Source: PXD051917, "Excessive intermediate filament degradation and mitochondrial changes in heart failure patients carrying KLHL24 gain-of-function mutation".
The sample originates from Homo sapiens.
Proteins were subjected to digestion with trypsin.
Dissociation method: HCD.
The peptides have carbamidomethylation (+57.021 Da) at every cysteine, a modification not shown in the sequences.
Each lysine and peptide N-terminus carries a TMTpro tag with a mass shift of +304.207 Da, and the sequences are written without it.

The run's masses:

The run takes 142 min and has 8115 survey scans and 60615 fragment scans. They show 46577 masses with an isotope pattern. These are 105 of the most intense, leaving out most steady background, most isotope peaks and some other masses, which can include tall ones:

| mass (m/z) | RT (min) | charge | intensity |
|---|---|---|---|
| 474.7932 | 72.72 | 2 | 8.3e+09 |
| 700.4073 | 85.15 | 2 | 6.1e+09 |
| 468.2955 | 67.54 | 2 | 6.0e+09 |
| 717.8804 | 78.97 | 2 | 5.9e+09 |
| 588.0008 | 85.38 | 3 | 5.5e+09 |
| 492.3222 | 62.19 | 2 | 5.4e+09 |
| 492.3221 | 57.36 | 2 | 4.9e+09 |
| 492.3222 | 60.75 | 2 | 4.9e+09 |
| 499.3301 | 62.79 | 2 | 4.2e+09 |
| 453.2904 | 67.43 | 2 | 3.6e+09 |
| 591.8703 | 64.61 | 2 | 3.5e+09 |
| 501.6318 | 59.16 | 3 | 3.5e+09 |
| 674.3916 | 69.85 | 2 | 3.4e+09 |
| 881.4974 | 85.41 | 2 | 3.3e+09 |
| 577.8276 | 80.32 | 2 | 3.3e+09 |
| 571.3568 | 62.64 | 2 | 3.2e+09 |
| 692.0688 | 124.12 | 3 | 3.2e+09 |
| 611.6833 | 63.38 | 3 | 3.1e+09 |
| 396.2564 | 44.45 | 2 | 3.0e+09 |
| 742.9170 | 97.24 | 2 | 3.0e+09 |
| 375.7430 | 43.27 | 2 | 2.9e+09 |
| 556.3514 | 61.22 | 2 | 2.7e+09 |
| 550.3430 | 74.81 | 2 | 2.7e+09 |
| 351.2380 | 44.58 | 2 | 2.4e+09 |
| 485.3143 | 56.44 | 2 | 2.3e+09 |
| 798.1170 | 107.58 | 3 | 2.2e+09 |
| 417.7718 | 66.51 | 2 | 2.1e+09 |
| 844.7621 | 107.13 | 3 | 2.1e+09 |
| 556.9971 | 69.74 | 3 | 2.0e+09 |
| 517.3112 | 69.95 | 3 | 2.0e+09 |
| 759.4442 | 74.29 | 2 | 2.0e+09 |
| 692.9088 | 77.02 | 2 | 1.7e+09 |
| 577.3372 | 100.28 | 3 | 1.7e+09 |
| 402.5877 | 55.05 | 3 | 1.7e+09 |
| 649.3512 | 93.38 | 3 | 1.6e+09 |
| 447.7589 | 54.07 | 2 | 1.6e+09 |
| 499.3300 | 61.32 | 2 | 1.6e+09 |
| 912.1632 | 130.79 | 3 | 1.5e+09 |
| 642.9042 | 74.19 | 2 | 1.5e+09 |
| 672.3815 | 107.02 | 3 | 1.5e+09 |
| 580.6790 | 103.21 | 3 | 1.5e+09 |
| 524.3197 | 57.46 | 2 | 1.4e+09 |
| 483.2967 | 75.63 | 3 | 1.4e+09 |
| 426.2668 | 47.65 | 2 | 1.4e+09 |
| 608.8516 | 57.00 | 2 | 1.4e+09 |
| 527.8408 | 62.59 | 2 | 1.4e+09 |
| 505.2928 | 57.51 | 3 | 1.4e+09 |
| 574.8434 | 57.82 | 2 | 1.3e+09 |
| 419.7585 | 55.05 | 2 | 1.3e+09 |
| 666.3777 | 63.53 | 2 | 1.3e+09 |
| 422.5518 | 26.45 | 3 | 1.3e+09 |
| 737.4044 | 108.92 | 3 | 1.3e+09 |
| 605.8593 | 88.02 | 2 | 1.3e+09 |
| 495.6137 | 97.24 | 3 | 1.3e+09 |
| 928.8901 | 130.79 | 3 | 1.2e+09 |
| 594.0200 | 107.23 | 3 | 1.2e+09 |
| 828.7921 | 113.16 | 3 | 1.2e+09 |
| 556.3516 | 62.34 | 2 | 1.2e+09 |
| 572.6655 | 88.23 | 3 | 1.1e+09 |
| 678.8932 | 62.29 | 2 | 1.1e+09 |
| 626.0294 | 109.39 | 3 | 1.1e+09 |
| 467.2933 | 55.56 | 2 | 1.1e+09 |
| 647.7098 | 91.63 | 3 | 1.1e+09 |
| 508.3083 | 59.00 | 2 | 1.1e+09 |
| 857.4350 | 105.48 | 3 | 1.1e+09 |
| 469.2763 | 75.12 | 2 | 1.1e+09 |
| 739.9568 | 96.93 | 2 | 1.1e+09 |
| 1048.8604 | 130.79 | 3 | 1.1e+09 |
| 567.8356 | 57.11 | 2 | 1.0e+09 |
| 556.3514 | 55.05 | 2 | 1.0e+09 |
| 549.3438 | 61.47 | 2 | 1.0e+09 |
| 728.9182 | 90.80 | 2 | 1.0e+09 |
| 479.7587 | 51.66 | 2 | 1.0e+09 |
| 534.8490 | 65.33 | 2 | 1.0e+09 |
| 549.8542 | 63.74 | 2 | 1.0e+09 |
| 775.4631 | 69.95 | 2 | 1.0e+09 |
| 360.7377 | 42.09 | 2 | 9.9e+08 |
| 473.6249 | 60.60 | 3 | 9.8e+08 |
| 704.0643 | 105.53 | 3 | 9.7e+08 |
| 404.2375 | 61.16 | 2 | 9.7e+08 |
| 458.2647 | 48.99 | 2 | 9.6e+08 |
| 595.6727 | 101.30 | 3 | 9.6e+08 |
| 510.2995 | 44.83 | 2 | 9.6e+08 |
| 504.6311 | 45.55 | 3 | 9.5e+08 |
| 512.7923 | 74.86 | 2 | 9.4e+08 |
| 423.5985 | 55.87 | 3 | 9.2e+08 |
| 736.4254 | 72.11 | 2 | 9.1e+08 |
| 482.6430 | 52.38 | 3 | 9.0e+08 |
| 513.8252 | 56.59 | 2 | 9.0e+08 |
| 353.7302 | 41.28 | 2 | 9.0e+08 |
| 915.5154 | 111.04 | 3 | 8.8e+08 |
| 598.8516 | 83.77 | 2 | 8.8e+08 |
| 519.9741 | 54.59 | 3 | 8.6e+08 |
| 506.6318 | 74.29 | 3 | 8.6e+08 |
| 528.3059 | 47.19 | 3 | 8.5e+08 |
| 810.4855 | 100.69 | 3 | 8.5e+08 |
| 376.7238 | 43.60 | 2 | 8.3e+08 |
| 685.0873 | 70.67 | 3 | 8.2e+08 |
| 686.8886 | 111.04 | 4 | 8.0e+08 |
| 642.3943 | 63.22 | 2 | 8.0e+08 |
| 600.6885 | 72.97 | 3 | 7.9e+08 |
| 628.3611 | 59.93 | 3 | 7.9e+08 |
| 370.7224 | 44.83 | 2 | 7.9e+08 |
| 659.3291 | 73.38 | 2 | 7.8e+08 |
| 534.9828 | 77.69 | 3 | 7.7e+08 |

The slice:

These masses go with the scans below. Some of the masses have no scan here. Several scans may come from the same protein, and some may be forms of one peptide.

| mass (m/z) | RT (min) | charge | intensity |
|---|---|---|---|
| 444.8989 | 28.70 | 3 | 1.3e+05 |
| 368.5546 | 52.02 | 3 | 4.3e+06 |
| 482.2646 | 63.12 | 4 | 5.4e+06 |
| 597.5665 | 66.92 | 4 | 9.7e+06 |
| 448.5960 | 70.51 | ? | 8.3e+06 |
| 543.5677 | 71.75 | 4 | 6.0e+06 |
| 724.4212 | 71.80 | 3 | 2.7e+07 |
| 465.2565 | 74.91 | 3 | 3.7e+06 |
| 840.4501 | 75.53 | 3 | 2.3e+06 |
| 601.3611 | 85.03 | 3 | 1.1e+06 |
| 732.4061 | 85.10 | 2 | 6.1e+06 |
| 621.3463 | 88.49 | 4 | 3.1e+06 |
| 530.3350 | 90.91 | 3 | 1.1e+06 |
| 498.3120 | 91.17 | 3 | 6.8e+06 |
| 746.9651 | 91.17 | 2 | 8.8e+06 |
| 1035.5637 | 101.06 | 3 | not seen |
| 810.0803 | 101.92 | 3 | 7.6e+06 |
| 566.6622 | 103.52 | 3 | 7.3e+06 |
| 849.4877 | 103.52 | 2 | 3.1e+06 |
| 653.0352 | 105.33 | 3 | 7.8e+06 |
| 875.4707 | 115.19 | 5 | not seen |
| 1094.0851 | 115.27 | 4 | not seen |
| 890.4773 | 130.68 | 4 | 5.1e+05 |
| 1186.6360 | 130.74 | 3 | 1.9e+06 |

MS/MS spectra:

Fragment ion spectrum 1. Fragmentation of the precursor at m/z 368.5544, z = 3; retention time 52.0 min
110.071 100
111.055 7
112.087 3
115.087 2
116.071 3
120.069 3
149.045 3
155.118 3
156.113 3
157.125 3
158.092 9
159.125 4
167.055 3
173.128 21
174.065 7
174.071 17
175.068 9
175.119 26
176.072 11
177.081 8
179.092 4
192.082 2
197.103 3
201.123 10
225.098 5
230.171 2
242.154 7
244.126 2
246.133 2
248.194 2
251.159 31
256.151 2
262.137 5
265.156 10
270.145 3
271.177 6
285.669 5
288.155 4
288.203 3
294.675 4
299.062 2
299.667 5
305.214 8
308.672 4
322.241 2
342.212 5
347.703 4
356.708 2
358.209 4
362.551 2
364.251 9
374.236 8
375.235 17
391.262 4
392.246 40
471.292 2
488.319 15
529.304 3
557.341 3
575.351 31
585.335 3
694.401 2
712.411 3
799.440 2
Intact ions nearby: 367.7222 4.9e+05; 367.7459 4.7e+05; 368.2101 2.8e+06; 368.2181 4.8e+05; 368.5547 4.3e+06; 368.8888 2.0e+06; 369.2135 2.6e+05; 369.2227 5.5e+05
Peptide candidates: {"SHSLSIR": "99%"}
Annotation: 175.119 (y1), 288.203 (y2), 375.235 (y3), 488.319 (y4), 575.351 (y5), 712.411 (y6), 356.708 (y6^2), 392.246 (b1), 529.304 (b2), 265.156 (b2^2), 308.672 (b3^2), 158.092 (y1-17), 271.177 (y2-17), 358.209 (y3-17), 471.292 (y4-17), 557.341 (y5-18), 694.401 (y6-18), 347.703 (y6-18^2), 256.151 (b2-18^2), 299.667 (b3-18^2), 364.251 (a1), 362.551 (p-18^3), 173.128 (internal SL-28), 197.103 (internal HS-28), 201.123 (internal SL), 225.098 (internal HS), 270.145 (internal SLS-18), 288.155 (internal SLS), 110.071 (imm. H), 112.087 (imm. R-17), 305.214 (intact tag)

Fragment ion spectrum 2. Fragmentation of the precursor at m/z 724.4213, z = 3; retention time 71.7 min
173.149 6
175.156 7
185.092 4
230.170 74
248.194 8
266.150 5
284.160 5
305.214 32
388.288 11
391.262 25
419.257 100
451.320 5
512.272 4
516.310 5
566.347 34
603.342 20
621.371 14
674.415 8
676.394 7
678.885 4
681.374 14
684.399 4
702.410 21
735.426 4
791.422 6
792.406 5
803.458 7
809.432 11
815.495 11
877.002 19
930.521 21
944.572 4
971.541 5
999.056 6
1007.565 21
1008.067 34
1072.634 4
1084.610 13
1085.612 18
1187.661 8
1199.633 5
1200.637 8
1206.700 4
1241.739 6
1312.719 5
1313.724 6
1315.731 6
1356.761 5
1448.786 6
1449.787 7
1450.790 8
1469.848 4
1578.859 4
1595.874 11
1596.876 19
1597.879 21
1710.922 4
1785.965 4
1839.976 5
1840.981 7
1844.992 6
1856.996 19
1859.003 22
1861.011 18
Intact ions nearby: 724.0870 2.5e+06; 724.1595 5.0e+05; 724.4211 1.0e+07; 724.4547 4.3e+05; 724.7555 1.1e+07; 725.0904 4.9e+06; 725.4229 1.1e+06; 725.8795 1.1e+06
Peptide candidates: {"NPSVIDKQDKD": "99%"}
Annotation: 566.347 (y2), 681.374 (y3), 809.432 (y4), 1241.739 (y5), 621.371 (y5^2), 1356.761 (y6), 678.885 (y6^2), 1469.848 (y7), 735.426 (y7^2), 877.002 (y10^2), 419.257 (b1), 516.310 (b2), 603.342 (b3), 702.410 (b4), 815.495 (b5), 930.521 (b6), 803.458 (b9^2), 791.422 (y4-18), 792.406 (y4-17), 684.399 (b4-18), 391.262 (a1), 674.415 (a4), 185.092 (internal PS), 266.150 (internal PSV-18), 284.160 (internal PSV), 512.272 (internal PSVID), 676.394 (internal DKQ), 944.572 (internal PSVIDK), 305.214 (intact tag)

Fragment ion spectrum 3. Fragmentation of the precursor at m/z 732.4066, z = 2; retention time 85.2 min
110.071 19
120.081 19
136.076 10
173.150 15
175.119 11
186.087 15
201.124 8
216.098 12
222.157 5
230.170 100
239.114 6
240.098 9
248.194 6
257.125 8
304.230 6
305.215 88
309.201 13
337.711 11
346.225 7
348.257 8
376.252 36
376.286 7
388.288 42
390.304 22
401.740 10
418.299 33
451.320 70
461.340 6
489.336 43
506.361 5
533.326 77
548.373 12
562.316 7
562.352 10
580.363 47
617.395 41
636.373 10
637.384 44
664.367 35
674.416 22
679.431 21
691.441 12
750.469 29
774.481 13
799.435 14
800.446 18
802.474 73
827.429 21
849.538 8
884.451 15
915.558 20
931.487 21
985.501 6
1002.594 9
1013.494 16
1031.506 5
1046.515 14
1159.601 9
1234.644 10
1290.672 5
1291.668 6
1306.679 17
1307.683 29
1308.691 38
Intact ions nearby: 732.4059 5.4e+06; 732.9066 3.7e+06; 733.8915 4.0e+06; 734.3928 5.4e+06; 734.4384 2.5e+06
Peptide candidates: {"LDMYGEK": "99%"}
Annotation: 451.320 (y1), 580.363 (y2), 637.384 (y3), 800.446 (y4), 931.487 (y5), 1046.515 (y6), 418.299 (b1), 533.326 (b2), 664.367 (b3), 827.429 (b4), 884.451 (b5), 1013.494 (b6), 562.352 (y2-18), 390.304 (a1), 636.373 (a3), 799.435 (a4), 985.501 (a6), 136.076 (imm. Y), 305.215 (intact tag)

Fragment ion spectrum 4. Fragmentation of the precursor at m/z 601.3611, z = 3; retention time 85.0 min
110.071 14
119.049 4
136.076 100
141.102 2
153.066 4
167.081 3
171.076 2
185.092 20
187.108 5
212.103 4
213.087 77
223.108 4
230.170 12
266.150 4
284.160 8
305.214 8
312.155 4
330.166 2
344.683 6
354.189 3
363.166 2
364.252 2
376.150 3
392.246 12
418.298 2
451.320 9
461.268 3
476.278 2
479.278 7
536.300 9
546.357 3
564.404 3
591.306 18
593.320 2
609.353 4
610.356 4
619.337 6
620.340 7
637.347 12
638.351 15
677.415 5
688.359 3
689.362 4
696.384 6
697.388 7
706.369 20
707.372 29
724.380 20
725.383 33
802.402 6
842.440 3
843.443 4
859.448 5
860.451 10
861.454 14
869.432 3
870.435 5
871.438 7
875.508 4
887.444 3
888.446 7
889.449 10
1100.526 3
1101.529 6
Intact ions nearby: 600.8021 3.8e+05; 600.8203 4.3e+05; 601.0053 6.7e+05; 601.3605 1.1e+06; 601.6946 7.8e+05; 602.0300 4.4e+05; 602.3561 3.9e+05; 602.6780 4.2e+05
Peptide candidates: {"LQVTEHLPEK": "90%"}
Annotation: 451.320 (y1), 677.415 (y3), 418.298 (b1), 546.357 (b2), 875.508 (b5), 110.071 (imm. H), 305.214 (intact tag)

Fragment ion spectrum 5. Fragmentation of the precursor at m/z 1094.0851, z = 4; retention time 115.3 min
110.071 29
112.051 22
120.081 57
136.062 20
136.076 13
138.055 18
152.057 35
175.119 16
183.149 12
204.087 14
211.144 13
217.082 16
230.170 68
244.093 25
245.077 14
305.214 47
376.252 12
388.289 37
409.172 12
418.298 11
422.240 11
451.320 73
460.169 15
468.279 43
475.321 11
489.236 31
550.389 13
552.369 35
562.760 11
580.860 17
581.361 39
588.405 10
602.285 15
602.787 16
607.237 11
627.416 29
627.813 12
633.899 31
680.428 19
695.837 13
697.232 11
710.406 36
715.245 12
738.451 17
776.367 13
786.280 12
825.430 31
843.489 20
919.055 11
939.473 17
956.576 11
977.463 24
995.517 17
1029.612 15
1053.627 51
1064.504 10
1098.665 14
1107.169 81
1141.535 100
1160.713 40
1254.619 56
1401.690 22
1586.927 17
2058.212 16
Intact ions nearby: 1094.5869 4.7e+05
Peptide candidates: {"YLEDNSDLFSEQ[Deamidated]DVTVPPKPVSLHPLYQTK": "50%", "YLEDNSDLFSEQDVTVPPKPVSLHPLYQTK with an M+1 precursor": "35%"}
The 1 Da shift has two readings: isotope or deamidation.
Annotation (best match): 451.320 (y1), 552.369 (y2), 680.428 (y3), 843.489 (y4), 956.576 (y5), 1053.627 (y6), 1586.927 (y11), 1107.169 (y14^2), 738.451 (y14^3), 468.279 (b1), 581.361 (b2), 710.406 (b3), 825.430 (b4), 939.473 (b5), 1141.535 (b7), 1254.619 (b8), 1401.690 (b9), 1098.665 (y14-17^2), 183.149 (internal PL-28), 211.144 (internal PL), 217.082 (internal SE), 245.077 (internal ED), 627.416 (internal PPK), 110.071 (imm. H), 120.081 (imm. F), 136.076 (imm. Y), 305.214 (intact tag)

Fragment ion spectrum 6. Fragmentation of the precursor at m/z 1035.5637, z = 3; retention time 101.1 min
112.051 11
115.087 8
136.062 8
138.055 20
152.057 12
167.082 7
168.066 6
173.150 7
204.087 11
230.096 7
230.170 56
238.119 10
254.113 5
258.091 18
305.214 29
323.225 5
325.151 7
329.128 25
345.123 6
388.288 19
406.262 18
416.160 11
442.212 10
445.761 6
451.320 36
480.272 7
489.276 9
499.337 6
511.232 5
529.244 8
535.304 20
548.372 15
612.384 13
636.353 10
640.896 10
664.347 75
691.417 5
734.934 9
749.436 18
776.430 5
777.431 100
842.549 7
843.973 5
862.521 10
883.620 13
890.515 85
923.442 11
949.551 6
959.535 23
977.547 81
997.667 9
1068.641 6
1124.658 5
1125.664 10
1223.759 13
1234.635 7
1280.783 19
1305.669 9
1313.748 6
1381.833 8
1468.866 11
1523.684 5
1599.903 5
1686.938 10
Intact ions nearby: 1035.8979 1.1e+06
Peptide candidates: {"TEELISPCALSMSTGPENKK": "99%"}
Annotation: 451.320 (y1), 883.620 (y2), 997.667 (y3), 499.337 (y3^2), 1223.759 (y5), 612.384 (y5^2), 1280.783 (y6), 640.896 (y6^2), 1381.833 (y7), 691.417 (y7^2), 1468.866 (y8), 734.934 (y8^2), 1599.903 (y9), 1686.938 (y10), 843.973 (y10^2), 406.262 (b1), 535.304 (b2), 664.347 (b3), 777.431 (b4), 890.515 (b5), 977.547 (b6), 1234.635 (b8), 1305.669 (b9), 959.535 (b6-18), 636.353 (a3), 749.436 (a4), 862.521 (a5), 949.551 (a6), 230.096 (internal PC-28), 258.091 (internal PC), 329.128 (internal PCA), 345.123 (internal SPC), 416.160 (internal SPCA), 442.212 (internal PCAL), 529.244 (internal PCALS), 305.214 (intact tag)

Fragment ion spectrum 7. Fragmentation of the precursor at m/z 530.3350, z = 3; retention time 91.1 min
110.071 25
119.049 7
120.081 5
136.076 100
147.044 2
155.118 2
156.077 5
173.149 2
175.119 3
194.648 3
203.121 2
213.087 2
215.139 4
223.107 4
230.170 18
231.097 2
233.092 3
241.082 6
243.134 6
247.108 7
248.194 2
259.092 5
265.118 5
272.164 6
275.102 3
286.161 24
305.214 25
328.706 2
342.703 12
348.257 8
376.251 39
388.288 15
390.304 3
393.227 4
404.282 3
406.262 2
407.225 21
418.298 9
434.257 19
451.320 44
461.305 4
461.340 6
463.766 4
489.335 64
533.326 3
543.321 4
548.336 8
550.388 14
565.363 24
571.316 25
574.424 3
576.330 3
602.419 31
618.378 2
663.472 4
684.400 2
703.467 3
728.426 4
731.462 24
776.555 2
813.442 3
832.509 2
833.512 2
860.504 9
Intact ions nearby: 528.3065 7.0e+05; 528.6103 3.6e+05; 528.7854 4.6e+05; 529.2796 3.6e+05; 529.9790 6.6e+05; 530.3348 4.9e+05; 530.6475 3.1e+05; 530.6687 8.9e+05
Peptide candidates: {"EHLELIVK": "99%"}
Annotation: 451.320 (y1), 550.388 (y2), 663.472 (y3), 776.555 (y4), 434.257 (b1), 571.316 (b2), 286.161 (b2^2), 684.400 (b3), 342.703 (b3^2), 813.442 (b4), 407.225 (b4^2), 463.766 (b5^2), 406.262 (a1), 543.321 (a2), 110.071 (imm. H), 305.214 (intact tag)

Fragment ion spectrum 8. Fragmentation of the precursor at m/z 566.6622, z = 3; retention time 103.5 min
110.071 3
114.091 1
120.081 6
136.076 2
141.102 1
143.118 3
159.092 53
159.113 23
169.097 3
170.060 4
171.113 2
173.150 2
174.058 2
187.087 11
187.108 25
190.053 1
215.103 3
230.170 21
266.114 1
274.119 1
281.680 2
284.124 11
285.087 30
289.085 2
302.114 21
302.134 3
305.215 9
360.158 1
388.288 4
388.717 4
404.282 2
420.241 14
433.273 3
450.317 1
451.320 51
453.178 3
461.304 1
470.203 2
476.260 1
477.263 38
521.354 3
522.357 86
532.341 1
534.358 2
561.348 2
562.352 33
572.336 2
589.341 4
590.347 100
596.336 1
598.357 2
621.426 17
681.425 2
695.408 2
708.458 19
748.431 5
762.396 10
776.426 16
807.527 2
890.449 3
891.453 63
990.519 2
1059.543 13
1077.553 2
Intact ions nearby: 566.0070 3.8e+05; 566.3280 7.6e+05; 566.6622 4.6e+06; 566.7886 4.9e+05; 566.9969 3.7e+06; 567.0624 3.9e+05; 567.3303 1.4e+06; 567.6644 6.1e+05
Peptide candidates: {"DGIWDVSVAK": "99%"}
Annotation: 451.320 (y1), 522.357 (y2), 621.426 (y3), 708.458 (y4), 807.527 (y5), 420.241 (b1), 477.263 (b2), 590.347 (b3), 776.426 (b4), 891.453 (b5), 990.519 (b6), 1077.553 (b7), 572.336 (b3-18), 1059.543 (b7-18), 562.352 (a3), 748.431 (a4), 143.118 (internal GI-28), 159.113 (internal VS-28), 169.097 (internal VS-18), 171.113 (internal GI), 187.108 (internal VS), 215.103 (internal DV), 274.119 (internal WD-28), 284.124 (internal DVS-18), 302.114 (internal WD), 302.134 (internal DVS), 159.092 (imm. W), 305.215 (intact tag)

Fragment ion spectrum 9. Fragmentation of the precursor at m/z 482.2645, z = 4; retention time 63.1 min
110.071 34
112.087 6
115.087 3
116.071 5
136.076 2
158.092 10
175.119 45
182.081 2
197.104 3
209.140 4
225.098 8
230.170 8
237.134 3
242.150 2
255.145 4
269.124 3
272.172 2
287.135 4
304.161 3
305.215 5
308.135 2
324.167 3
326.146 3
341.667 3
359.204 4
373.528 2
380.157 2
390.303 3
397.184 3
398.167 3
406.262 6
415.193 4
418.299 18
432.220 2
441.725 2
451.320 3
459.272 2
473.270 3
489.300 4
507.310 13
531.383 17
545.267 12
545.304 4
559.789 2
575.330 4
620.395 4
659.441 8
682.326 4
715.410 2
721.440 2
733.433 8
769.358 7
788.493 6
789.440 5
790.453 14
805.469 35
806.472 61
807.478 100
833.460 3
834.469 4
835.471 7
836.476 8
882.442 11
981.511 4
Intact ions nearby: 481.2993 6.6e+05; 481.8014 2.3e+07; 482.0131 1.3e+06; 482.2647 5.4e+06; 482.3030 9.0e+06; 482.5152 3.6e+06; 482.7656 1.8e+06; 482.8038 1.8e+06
Peptide candidates: {"TTLTSHVLSHGESPR": "99%"}
Annotation: 175.119 (y1), 272.172 (y2), 359.204 (y3), 545.267 (y5), 682.326 (y6), 341.667 (y6^2), 769.358 (y7), 882.442 (y8), 441.725 (y8^2), 981.511 (y9), 559.789 (y10^2), 373.528 (y10^3), 406.262 (b1), 507.310 (b2), 620.395 (b3), 721.440 (b4), 473.270 (b6^2), 158.092 (y1-17), 255.145 (y2-17), 489.300 (b2-18), 308.135 (internal TSH-18), 324.167 (internal SHV), 326.146 (internal TSH), 110.071 (imm. H), 112.087 (imm. R-17), 305.215 (intact tag)

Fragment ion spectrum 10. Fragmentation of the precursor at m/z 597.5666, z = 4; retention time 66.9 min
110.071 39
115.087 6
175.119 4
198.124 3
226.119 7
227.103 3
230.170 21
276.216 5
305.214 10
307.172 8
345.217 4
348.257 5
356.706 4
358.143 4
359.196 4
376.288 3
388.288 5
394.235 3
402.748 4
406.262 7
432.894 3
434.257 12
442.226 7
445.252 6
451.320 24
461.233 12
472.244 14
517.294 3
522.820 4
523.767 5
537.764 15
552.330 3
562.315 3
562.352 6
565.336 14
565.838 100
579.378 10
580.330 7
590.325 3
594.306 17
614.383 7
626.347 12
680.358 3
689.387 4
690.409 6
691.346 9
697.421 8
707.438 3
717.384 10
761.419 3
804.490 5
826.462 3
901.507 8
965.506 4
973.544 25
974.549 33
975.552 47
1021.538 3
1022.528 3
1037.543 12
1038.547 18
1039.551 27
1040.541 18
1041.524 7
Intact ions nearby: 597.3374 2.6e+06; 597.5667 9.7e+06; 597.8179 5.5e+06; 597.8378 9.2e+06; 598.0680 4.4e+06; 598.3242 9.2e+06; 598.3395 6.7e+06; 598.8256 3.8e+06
Peptide candidates: {"TSSHPEMLHGMAPQQK": "99%"}
Annotation: 451.320 (y1), 579.378 (y2), 707.438 (y3), 804.490 (y4), 402.748 (y4^2), 406.262 (b1), 580.330 (b3), 717.384 (b4), 359.196 (b4^2), 472.244 (b6^2), 537.764 (b7^2), 594.306 (b8^2), 442.226 (b9^3), 691.346 (b10^2), 461.233 (b10^3), 562.352 (y2-17), 690.409 (y3-17), 394.235 (y4-17^2), 562.315 (b3-18), 552.330 (a3), 689.387 (a4), 358.143 (internal PEM), 110.071 (imm. H), 305.214 (intact tag)

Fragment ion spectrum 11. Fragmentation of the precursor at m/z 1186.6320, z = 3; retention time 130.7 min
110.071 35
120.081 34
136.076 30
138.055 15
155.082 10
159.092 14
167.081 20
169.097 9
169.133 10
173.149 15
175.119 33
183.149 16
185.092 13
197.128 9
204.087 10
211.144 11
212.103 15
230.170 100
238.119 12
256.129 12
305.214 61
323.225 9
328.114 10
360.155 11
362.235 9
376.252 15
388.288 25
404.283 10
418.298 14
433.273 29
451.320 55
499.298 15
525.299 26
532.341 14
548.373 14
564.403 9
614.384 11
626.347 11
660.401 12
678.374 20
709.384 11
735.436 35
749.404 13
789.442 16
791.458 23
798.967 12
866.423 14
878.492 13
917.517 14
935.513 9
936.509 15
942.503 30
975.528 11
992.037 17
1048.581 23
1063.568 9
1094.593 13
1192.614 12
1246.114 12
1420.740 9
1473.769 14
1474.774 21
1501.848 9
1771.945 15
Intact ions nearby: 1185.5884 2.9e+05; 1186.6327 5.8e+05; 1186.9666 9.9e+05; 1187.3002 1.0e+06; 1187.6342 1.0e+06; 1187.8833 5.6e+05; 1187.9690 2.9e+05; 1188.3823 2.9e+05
Peptide candidates: {"ASSQLSGQELNPSALPSLPVSSADFASLPNLR": "90%"}
Annotation: 175.119 (y1), 499.298 (y4), 917.517 (y8), 1473.769 (y14), 376.252 (b1), 678.374 (b4), 791.458 (b5), 878.492 (b6), 935.513 (b7), 1063.568 (b8), 1192.614 (b9), 238.119 (internal PSA-18), 256.129 (internal PSA), 120.081 (imm. F), 305.214 (intact tag), 1474.774 (y14 13C)

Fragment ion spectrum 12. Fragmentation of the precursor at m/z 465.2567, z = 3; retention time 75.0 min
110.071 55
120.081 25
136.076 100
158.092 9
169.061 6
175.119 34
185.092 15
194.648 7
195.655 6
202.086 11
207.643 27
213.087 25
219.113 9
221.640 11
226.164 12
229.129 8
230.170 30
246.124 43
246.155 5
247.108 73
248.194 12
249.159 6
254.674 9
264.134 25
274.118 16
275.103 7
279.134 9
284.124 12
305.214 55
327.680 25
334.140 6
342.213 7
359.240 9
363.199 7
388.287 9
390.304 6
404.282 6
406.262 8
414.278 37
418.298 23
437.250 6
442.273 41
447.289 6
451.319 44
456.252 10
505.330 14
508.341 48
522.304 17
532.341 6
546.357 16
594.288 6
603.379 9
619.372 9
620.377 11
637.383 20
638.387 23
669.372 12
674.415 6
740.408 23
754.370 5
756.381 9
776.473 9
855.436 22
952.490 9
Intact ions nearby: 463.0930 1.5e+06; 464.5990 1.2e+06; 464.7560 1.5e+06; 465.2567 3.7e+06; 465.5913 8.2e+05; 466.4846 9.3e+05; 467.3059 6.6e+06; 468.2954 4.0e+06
Peptide candidates: {"HPDAFYLAR": "99%"}
Annotation: 175.119 (y1), 246.155 (y2), 359.240 (y3), 522.304 (y4), 669.372 (y5), 740.408 (y6), 855.436 (y7), 952.490 (y8), 442.273 (b1), 221.640 (b1^2), 327.680 (b3^2), 363.199 (b4^2), 158.092 (y1-17), 229.129 (y2-17), 342.213 (y3-17), 414.278 (a1), 284.124 (internal PDA), 334.140 (internal DAF), 110.071 (imm. H), 120.081 (imm. F), 136.076 (imm. Y), 305.214 (intact tag)

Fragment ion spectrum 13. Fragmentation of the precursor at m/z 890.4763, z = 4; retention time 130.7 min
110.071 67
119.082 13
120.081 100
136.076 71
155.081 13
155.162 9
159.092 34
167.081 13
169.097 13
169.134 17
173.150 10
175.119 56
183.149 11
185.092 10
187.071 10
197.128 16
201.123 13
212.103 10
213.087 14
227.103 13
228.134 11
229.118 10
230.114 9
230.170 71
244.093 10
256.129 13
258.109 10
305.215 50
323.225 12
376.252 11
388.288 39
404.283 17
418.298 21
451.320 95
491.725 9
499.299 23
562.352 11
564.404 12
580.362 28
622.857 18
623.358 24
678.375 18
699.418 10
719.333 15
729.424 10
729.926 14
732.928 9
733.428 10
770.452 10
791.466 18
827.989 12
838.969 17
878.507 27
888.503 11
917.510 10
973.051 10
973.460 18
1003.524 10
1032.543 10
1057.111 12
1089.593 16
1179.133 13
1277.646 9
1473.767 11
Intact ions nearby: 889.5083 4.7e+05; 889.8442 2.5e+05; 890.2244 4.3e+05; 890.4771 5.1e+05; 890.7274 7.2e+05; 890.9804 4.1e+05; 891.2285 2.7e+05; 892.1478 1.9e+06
Peptide candidates: {"ASSQLSGQELNPSALPSLPVSSADFASLPNLR with an M+1 precursor": "90%"}
Annotation: 175.119 (y1), 499.299 (y4), 699.418 (y6), 770.452 (y7), 917.510 (y8), 1032.543 (y9), 1277.646 (y12), 1473.767 (y14), 376.252 (b1), 678.375 (b4), 791.466 (b5), 256.129 (internal PSA), 120.081 (imm. F), 305.215 (intact tag)

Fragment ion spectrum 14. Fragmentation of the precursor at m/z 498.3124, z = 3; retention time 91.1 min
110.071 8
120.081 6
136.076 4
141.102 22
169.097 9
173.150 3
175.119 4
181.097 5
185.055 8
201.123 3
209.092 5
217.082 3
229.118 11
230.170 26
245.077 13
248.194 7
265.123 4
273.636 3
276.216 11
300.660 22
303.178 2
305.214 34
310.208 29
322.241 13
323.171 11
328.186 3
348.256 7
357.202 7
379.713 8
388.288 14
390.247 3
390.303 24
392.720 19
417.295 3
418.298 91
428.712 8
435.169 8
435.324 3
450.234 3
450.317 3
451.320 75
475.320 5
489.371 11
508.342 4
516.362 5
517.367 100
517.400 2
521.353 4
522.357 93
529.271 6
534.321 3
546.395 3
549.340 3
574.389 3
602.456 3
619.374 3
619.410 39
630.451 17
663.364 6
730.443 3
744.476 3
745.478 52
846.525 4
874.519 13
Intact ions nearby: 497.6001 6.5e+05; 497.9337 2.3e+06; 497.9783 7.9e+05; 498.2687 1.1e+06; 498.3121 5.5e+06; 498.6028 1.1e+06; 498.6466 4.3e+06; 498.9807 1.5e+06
Peptide candidates: {"LVIDEPAK": "99%"}
Annotation: 451.320 (y1), 522.357 (y2), 619.410 (y3), 310.208 (y3^2), 418.298 (b1), 517.367 (b2), 630.451 (b3), 745.478 (b4), 874.519 (b5), 730.443 (y4-18), 390.303 (a1), 489.371 (a2), 602.456 (a3), 846.525 (a5), 141.102 (internal PA-28), 169.097 (internal PA), 201.123 (internal ID-28), 217.082 (internal DE-28), 229.118 (internal ID), 245.077 (internal DE), 328.186 (internal VID), 305.214 (intact tag)

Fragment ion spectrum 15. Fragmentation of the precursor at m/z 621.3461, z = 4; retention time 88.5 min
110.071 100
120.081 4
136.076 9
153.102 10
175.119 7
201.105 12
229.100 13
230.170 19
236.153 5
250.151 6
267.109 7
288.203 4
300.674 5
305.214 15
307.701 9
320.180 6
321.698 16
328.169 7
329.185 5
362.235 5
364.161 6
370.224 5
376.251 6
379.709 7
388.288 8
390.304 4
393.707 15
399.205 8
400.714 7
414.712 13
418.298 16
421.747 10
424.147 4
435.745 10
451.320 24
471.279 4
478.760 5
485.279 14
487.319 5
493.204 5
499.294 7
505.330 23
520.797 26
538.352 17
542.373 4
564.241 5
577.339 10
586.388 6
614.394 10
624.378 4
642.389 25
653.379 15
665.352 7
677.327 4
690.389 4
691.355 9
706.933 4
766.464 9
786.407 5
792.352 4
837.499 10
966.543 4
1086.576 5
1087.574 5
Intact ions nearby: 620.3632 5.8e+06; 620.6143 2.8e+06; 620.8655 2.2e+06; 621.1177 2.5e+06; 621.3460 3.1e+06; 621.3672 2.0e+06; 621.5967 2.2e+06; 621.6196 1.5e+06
Peptide candidates: {"LSHPMVAIPEHEALDSK": "99%"}
Annotation: 451.320 (y1), 538.352 (y2), 653.379 (y3), 766.464 (y4), 837.499 (y5), 966.543 (y6), 665.352 (y9^2), 418.298 (b1), 505.330 (b2), 642.389 (b3), 321.698 (b3^2), 370.224 (b4^2), 435.745 (b5^2), 485.279 (b6^2), 520.797 (b7^2), 577.339 (b8^2), 690.389 (b10^2), 1086.576 (y7-17), 487.319 (b2-18), 624.378 (b3-18), 390.304 (a1), 614.394 (a3), 201.105 (internal PM-28), 229.100 (internal PM), 267.109 (internal EH), 328.169 (internal PMV), 364.161 (internal PEH), 399.205 (internal PMVA), 493.204 (internal PEHE), 564.241 (internal PEHEA), 677.327 (internal PEHEAL), 110.071 (imm. H), 305.214 (intact tag), 1087.574 (y7-17 13C)

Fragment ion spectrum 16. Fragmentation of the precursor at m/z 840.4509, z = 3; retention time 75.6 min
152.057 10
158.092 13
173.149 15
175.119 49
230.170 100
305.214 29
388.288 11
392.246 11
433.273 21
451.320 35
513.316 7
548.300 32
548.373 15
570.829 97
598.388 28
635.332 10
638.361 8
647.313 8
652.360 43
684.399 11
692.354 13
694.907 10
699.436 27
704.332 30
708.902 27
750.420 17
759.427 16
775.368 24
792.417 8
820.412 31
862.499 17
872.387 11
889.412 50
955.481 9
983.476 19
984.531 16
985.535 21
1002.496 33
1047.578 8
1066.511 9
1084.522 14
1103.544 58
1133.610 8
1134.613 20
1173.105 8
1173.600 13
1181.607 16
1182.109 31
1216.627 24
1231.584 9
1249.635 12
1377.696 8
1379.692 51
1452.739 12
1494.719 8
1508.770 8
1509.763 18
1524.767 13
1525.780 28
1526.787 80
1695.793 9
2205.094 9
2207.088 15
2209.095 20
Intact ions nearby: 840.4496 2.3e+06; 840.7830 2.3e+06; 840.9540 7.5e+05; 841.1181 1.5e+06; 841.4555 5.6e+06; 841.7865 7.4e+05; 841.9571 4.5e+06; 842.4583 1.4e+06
Peptide candidates: {"SKSNDYLTLNAGSQQER": "99%"}
Annotation: 175.119 (y1), 647.313 (y5), 704.332 (y6), 775.368 (y7), 889.412 (y8), 1002.496 (y9), 1103.544 (y10), 1216.627 (y11), 1379.692 (y12), 1494.719 (y13), 1695.793 (y15), 392.246 (b1), 513.316 (b4^2), 570.829 (b5^2), 652.360 (b6^2), 708.902 (b7^2), 759.427 (b8^2), 1173.105 (b16^2), 158.092 (y1-17), 872.387 (y8-17), 750.420 (b8-18^2), 305.214 (intact tag), 1173.600 (b16^2 13C)

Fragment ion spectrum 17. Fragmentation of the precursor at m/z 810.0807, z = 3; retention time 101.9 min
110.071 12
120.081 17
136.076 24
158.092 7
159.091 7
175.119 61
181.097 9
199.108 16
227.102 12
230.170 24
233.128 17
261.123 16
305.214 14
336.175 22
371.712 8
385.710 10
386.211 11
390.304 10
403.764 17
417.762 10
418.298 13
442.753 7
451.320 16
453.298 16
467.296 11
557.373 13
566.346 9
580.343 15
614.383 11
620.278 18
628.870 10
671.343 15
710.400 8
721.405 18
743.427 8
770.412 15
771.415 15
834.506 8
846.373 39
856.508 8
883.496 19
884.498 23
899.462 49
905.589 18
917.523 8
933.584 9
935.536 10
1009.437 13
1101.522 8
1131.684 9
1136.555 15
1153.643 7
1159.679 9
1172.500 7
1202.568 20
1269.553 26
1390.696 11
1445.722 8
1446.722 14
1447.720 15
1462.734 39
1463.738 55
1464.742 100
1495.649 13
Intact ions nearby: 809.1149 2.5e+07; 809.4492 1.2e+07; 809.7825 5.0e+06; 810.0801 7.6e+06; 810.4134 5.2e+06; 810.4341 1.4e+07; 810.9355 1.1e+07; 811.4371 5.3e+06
Peptide candidates: {"RLPYVPEPYYPESGWDR": "98%"}
Annotation: 175.119 (y1), 620.278 (y5), 846.373 (y7), 1009.437 (y8), 1172.500 (y9), 1269.553 (y10), 1495.649 (y12), 417.762 (b4^2), 933.584 (b5), 467.296 (b5^2), 1159.679 (b7), 580.343 (b7^2), 628.870 (b8^2), 710.400 (b9^2), 158.092 (y1-17), 557.373 (b2-17), 905.589 (a5), 1131.684 (a7), 136.076 (imm. Y), 159.091 (imm. W), 305.214 (intact tag)
Likely co-fragmented peptide: LTSDLTFAYER (2+), giving 721.405 (b4), 899.462 (y7), 935.536 (b6), 1101.522 (y9), 1153.643 (b8), 1202.568 (y10)

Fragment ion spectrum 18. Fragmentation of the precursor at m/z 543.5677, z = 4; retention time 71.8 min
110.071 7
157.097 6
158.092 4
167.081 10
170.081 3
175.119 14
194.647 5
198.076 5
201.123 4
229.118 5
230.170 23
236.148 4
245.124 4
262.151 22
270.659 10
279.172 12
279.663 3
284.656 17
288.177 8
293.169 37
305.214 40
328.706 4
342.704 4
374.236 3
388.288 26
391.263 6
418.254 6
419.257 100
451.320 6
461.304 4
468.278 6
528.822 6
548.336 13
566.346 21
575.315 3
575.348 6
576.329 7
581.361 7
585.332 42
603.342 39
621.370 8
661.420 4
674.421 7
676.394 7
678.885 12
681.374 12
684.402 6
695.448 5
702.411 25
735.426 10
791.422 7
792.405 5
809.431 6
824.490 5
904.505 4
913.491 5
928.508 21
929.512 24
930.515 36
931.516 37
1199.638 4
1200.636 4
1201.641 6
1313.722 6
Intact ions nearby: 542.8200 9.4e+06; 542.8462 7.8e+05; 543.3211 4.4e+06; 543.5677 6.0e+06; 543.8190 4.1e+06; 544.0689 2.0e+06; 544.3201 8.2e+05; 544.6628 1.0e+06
Same neutral mass as scan 2, at another charge and at about the same time. The peaks in common include that scan's b4, b6, y2, y3, y4, y5^2, y6^2 and y7^2.
Peptide candidates: {"NPSVIDKQDKD": "99%"}
Annotation: 566.346 (y2), 681.374 (y3), 809.431 (y4), 621.370 (y5^2), 678.885 (y6^2), 735.426 (y7^2), 419.257 (b1), 603.342 (b3), 702.411 (b4), 930.515 (b6), 548.336 (y2-18), 791.422 (y4-18), 792.405 (y4-17), 585.332 (b3-18), 684.402 (b4-18), 913.491 (b6-17), 391.263 (a1), 575.348 (a3), 201.123 (internal ID-28), 229.118 (internal ID), 661.420 (internal IDK), 676.394 (internal DKQ), 305.214 (intact tag), 931.516 (b6 13C)

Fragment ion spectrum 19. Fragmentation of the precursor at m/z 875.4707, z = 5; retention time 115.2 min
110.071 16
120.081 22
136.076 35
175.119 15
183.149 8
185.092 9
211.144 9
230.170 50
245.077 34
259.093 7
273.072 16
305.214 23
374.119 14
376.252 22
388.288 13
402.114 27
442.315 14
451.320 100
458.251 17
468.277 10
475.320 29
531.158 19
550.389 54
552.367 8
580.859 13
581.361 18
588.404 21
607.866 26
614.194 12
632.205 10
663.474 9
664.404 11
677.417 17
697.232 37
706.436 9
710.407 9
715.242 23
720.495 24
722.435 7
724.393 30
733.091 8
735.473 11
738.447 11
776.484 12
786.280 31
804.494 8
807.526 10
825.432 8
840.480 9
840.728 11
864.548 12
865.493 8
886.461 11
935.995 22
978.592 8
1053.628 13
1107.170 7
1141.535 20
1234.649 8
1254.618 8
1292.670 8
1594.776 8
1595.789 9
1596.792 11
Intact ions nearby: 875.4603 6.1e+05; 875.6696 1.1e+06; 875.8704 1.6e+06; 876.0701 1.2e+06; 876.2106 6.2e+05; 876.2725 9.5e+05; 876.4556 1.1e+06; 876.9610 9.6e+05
Peptide candidates: {"YLEDNSDLFSEQ[Deamidated]DVTVPPKPVSLHPLYQTK": "65%", "YLEDNSDLFSEQDVTVPPKPVSLHPLYQTK with an M+1 precursor": "25%"}
The 1 Da shift has two readings: isotope or deamidation.
Annotation (best match): 451.320 (y1), 552.367 (y2), 1053.628 (y6), 1107.170 (y14^2), 738.447 (y14^3), 468.277 (b1), 581.361 (b2), 710.407 (b3), 825.432 (b4), 1141.535 (b7), 1254.618 (b8), 374.119 (internal EQ[Deamidated]D), 110.071 (imm. H), 120.081 (imm. F), 136.076 (imm. Y), 305.214 (intact tag)

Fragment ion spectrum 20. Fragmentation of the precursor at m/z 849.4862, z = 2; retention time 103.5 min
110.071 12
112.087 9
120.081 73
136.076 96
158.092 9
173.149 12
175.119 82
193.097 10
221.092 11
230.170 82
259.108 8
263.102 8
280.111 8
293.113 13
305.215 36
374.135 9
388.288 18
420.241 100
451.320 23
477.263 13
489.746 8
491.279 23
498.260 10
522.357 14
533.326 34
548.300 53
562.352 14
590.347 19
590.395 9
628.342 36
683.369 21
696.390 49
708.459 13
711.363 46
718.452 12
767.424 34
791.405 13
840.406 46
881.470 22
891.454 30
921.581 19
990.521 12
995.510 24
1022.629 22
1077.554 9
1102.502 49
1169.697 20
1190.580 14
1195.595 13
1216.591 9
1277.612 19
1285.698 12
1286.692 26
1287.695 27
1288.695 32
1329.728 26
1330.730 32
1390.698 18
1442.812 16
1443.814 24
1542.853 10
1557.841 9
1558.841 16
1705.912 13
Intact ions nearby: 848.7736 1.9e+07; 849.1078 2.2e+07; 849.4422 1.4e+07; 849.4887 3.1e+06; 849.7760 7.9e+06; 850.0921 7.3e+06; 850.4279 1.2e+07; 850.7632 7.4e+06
Same neutral mass as scan 8, in a different charge state and at about the same time. Shared peaks include that scan's b2, b3, b5, b6, b7, y1, y2 and y4.
Peptide candidates: {"DGIWDVSVAK": "99%"}
Annotation: 451.320 (y1), 522.357 (y2), 708.459 (y4), 420.241 (b1), 477.263 (b2), 590.347 (b3), 891.454 (b5), 990.521 (b6), 1077.554 (b7), 562.352 (a3), 305.215 (intact tag)
Likely co-fragmented peptide: DAGYEFDICFTSVQKR (3+), giving 175.119 (y1), 491.279 (b2), 548.300 (b3), 711.363 (b4), 840.406 (b5), 921.581 (y5), 1022.629 (y6), 1102.502 (b7), 1169.697 (y7), 1329.728 (y8), 1442.812 (y9), 1557.841 (y10)

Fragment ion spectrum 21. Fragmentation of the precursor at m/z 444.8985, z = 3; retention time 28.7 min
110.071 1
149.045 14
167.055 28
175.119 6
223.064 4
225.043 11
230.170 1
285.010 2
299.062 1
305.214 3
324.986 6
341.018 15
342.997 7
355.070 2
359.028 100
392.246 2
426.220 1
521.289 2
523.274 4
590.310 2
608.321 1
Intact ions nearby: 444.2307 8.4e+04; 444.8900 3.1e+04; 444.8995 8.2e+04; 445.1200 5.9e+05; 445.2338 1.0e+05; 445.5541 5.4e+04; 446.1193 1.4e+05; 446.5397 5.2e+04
Peptide candidates: {"SESTTPNHR": "90%"}
Annotation: 175.119 (y1), 426.220 (y3), 523.274 (y4), 392.246 (b1), 521.289 (b2), 608.321 (b3), 590.310 (b3-18), 110.071 (imm. H), 305.214 (intact tag)

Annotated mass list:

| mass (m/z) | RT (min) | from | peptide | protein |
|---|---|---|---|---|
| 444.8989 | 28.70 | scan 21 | SESTTPNHR | MLIP |
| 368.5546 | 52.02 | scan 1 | SHSLSIR | WDR37 |
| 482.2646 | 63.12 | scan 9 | TTLTSHVLSHGESPR | MLIP |
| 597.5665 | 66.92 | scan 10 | TSSHPEMLHGMAPQQK | MLIP |
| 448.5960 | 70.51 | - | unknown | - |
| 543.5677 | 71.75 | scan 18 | NPSVIDKQDKD | TIMMDC1 |
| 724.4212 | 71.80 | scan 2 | NPSVIDKQDKD | TIMMDC1 |
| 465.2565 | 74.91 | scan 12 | HPDAFYLAR | MCRS1 |
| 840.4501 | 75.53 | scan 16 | SKSNDYLTLNAGSQQER | MLIP |
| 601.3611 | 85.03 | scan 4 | LQVTEHLPEK | TIMMDC1 |
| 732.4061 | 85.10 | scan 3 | LDMYGEK | AP3M1 (or a close relative) |
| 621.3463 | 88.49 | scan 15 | LSHPMVAIPEHEALDSK | MLIP |
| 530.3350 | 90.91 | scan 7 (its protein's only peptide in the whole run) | EHLELIVK | TAF1L (or a close relative) (rests on one peptide) |
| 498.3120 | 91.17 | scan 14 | LVIDEPAK | HDGF |
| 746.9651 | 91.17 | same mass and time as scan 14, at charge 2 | LVIDEPAK | HDGF |
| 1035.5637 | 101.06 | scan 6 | TEELISPCALSMSTGPENKK | MLIP |
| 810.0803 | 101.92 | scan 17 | RLPYVPEPYYPESGWDR | TIMMDC1 |
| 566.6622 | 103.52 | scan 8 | DGIWDVSVAK | WDR37 |
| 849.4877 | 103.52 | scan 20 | DGIWDVSVAK | WDR37 |
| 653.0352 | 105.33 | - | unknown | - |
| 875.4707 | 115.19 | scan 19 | YLEDNSDLFSEQ[Deamidated]DVTVPPKPVSLHPLYQTK (uncertain) | MLIP |
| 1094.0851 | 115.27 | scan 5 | YLEDNSDLFSEQ[Deamidated]DVTVPPKPVSLHPLYQTK (uncertain) | MLIP |
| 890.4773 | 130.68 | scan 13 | ASSQLSGQELNPSALPSLPVSSADFASLPNLR with an M+1 precursor | MLIP |
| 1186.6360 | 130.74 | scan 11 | ASSQLSGQELNPSALPSLPVSSADFASLPNLR | MLIP |

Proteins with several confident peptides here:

- Scans 1, 8 and 20: 2 peptides of WD repeat-containing protein 37 (WDR37, Q9Y2I8). These scans cover residues 20-26 and 157-166 of its 494 residues.
- Scans 2, 4, 17 and 18: 3 peptides of Complex I assembly factor TIMMDC1, mitochondrial (TIMMDC1, Q9NPL8). These scans cover residues 41-57, 240-249 and 275-285 of its 285 residues.
- Scans 5, 6, 9, 10, 11, 13, 15, 16, 19 and 21: 8 peptides of Muscular LMNA-interacting protein (MLIP, Q5VWP3). These scans cover residues 85-101, 197-212, 330-344, 627-658, 695-703, 718-737, 895-924 and 975-991 of its 993 residues.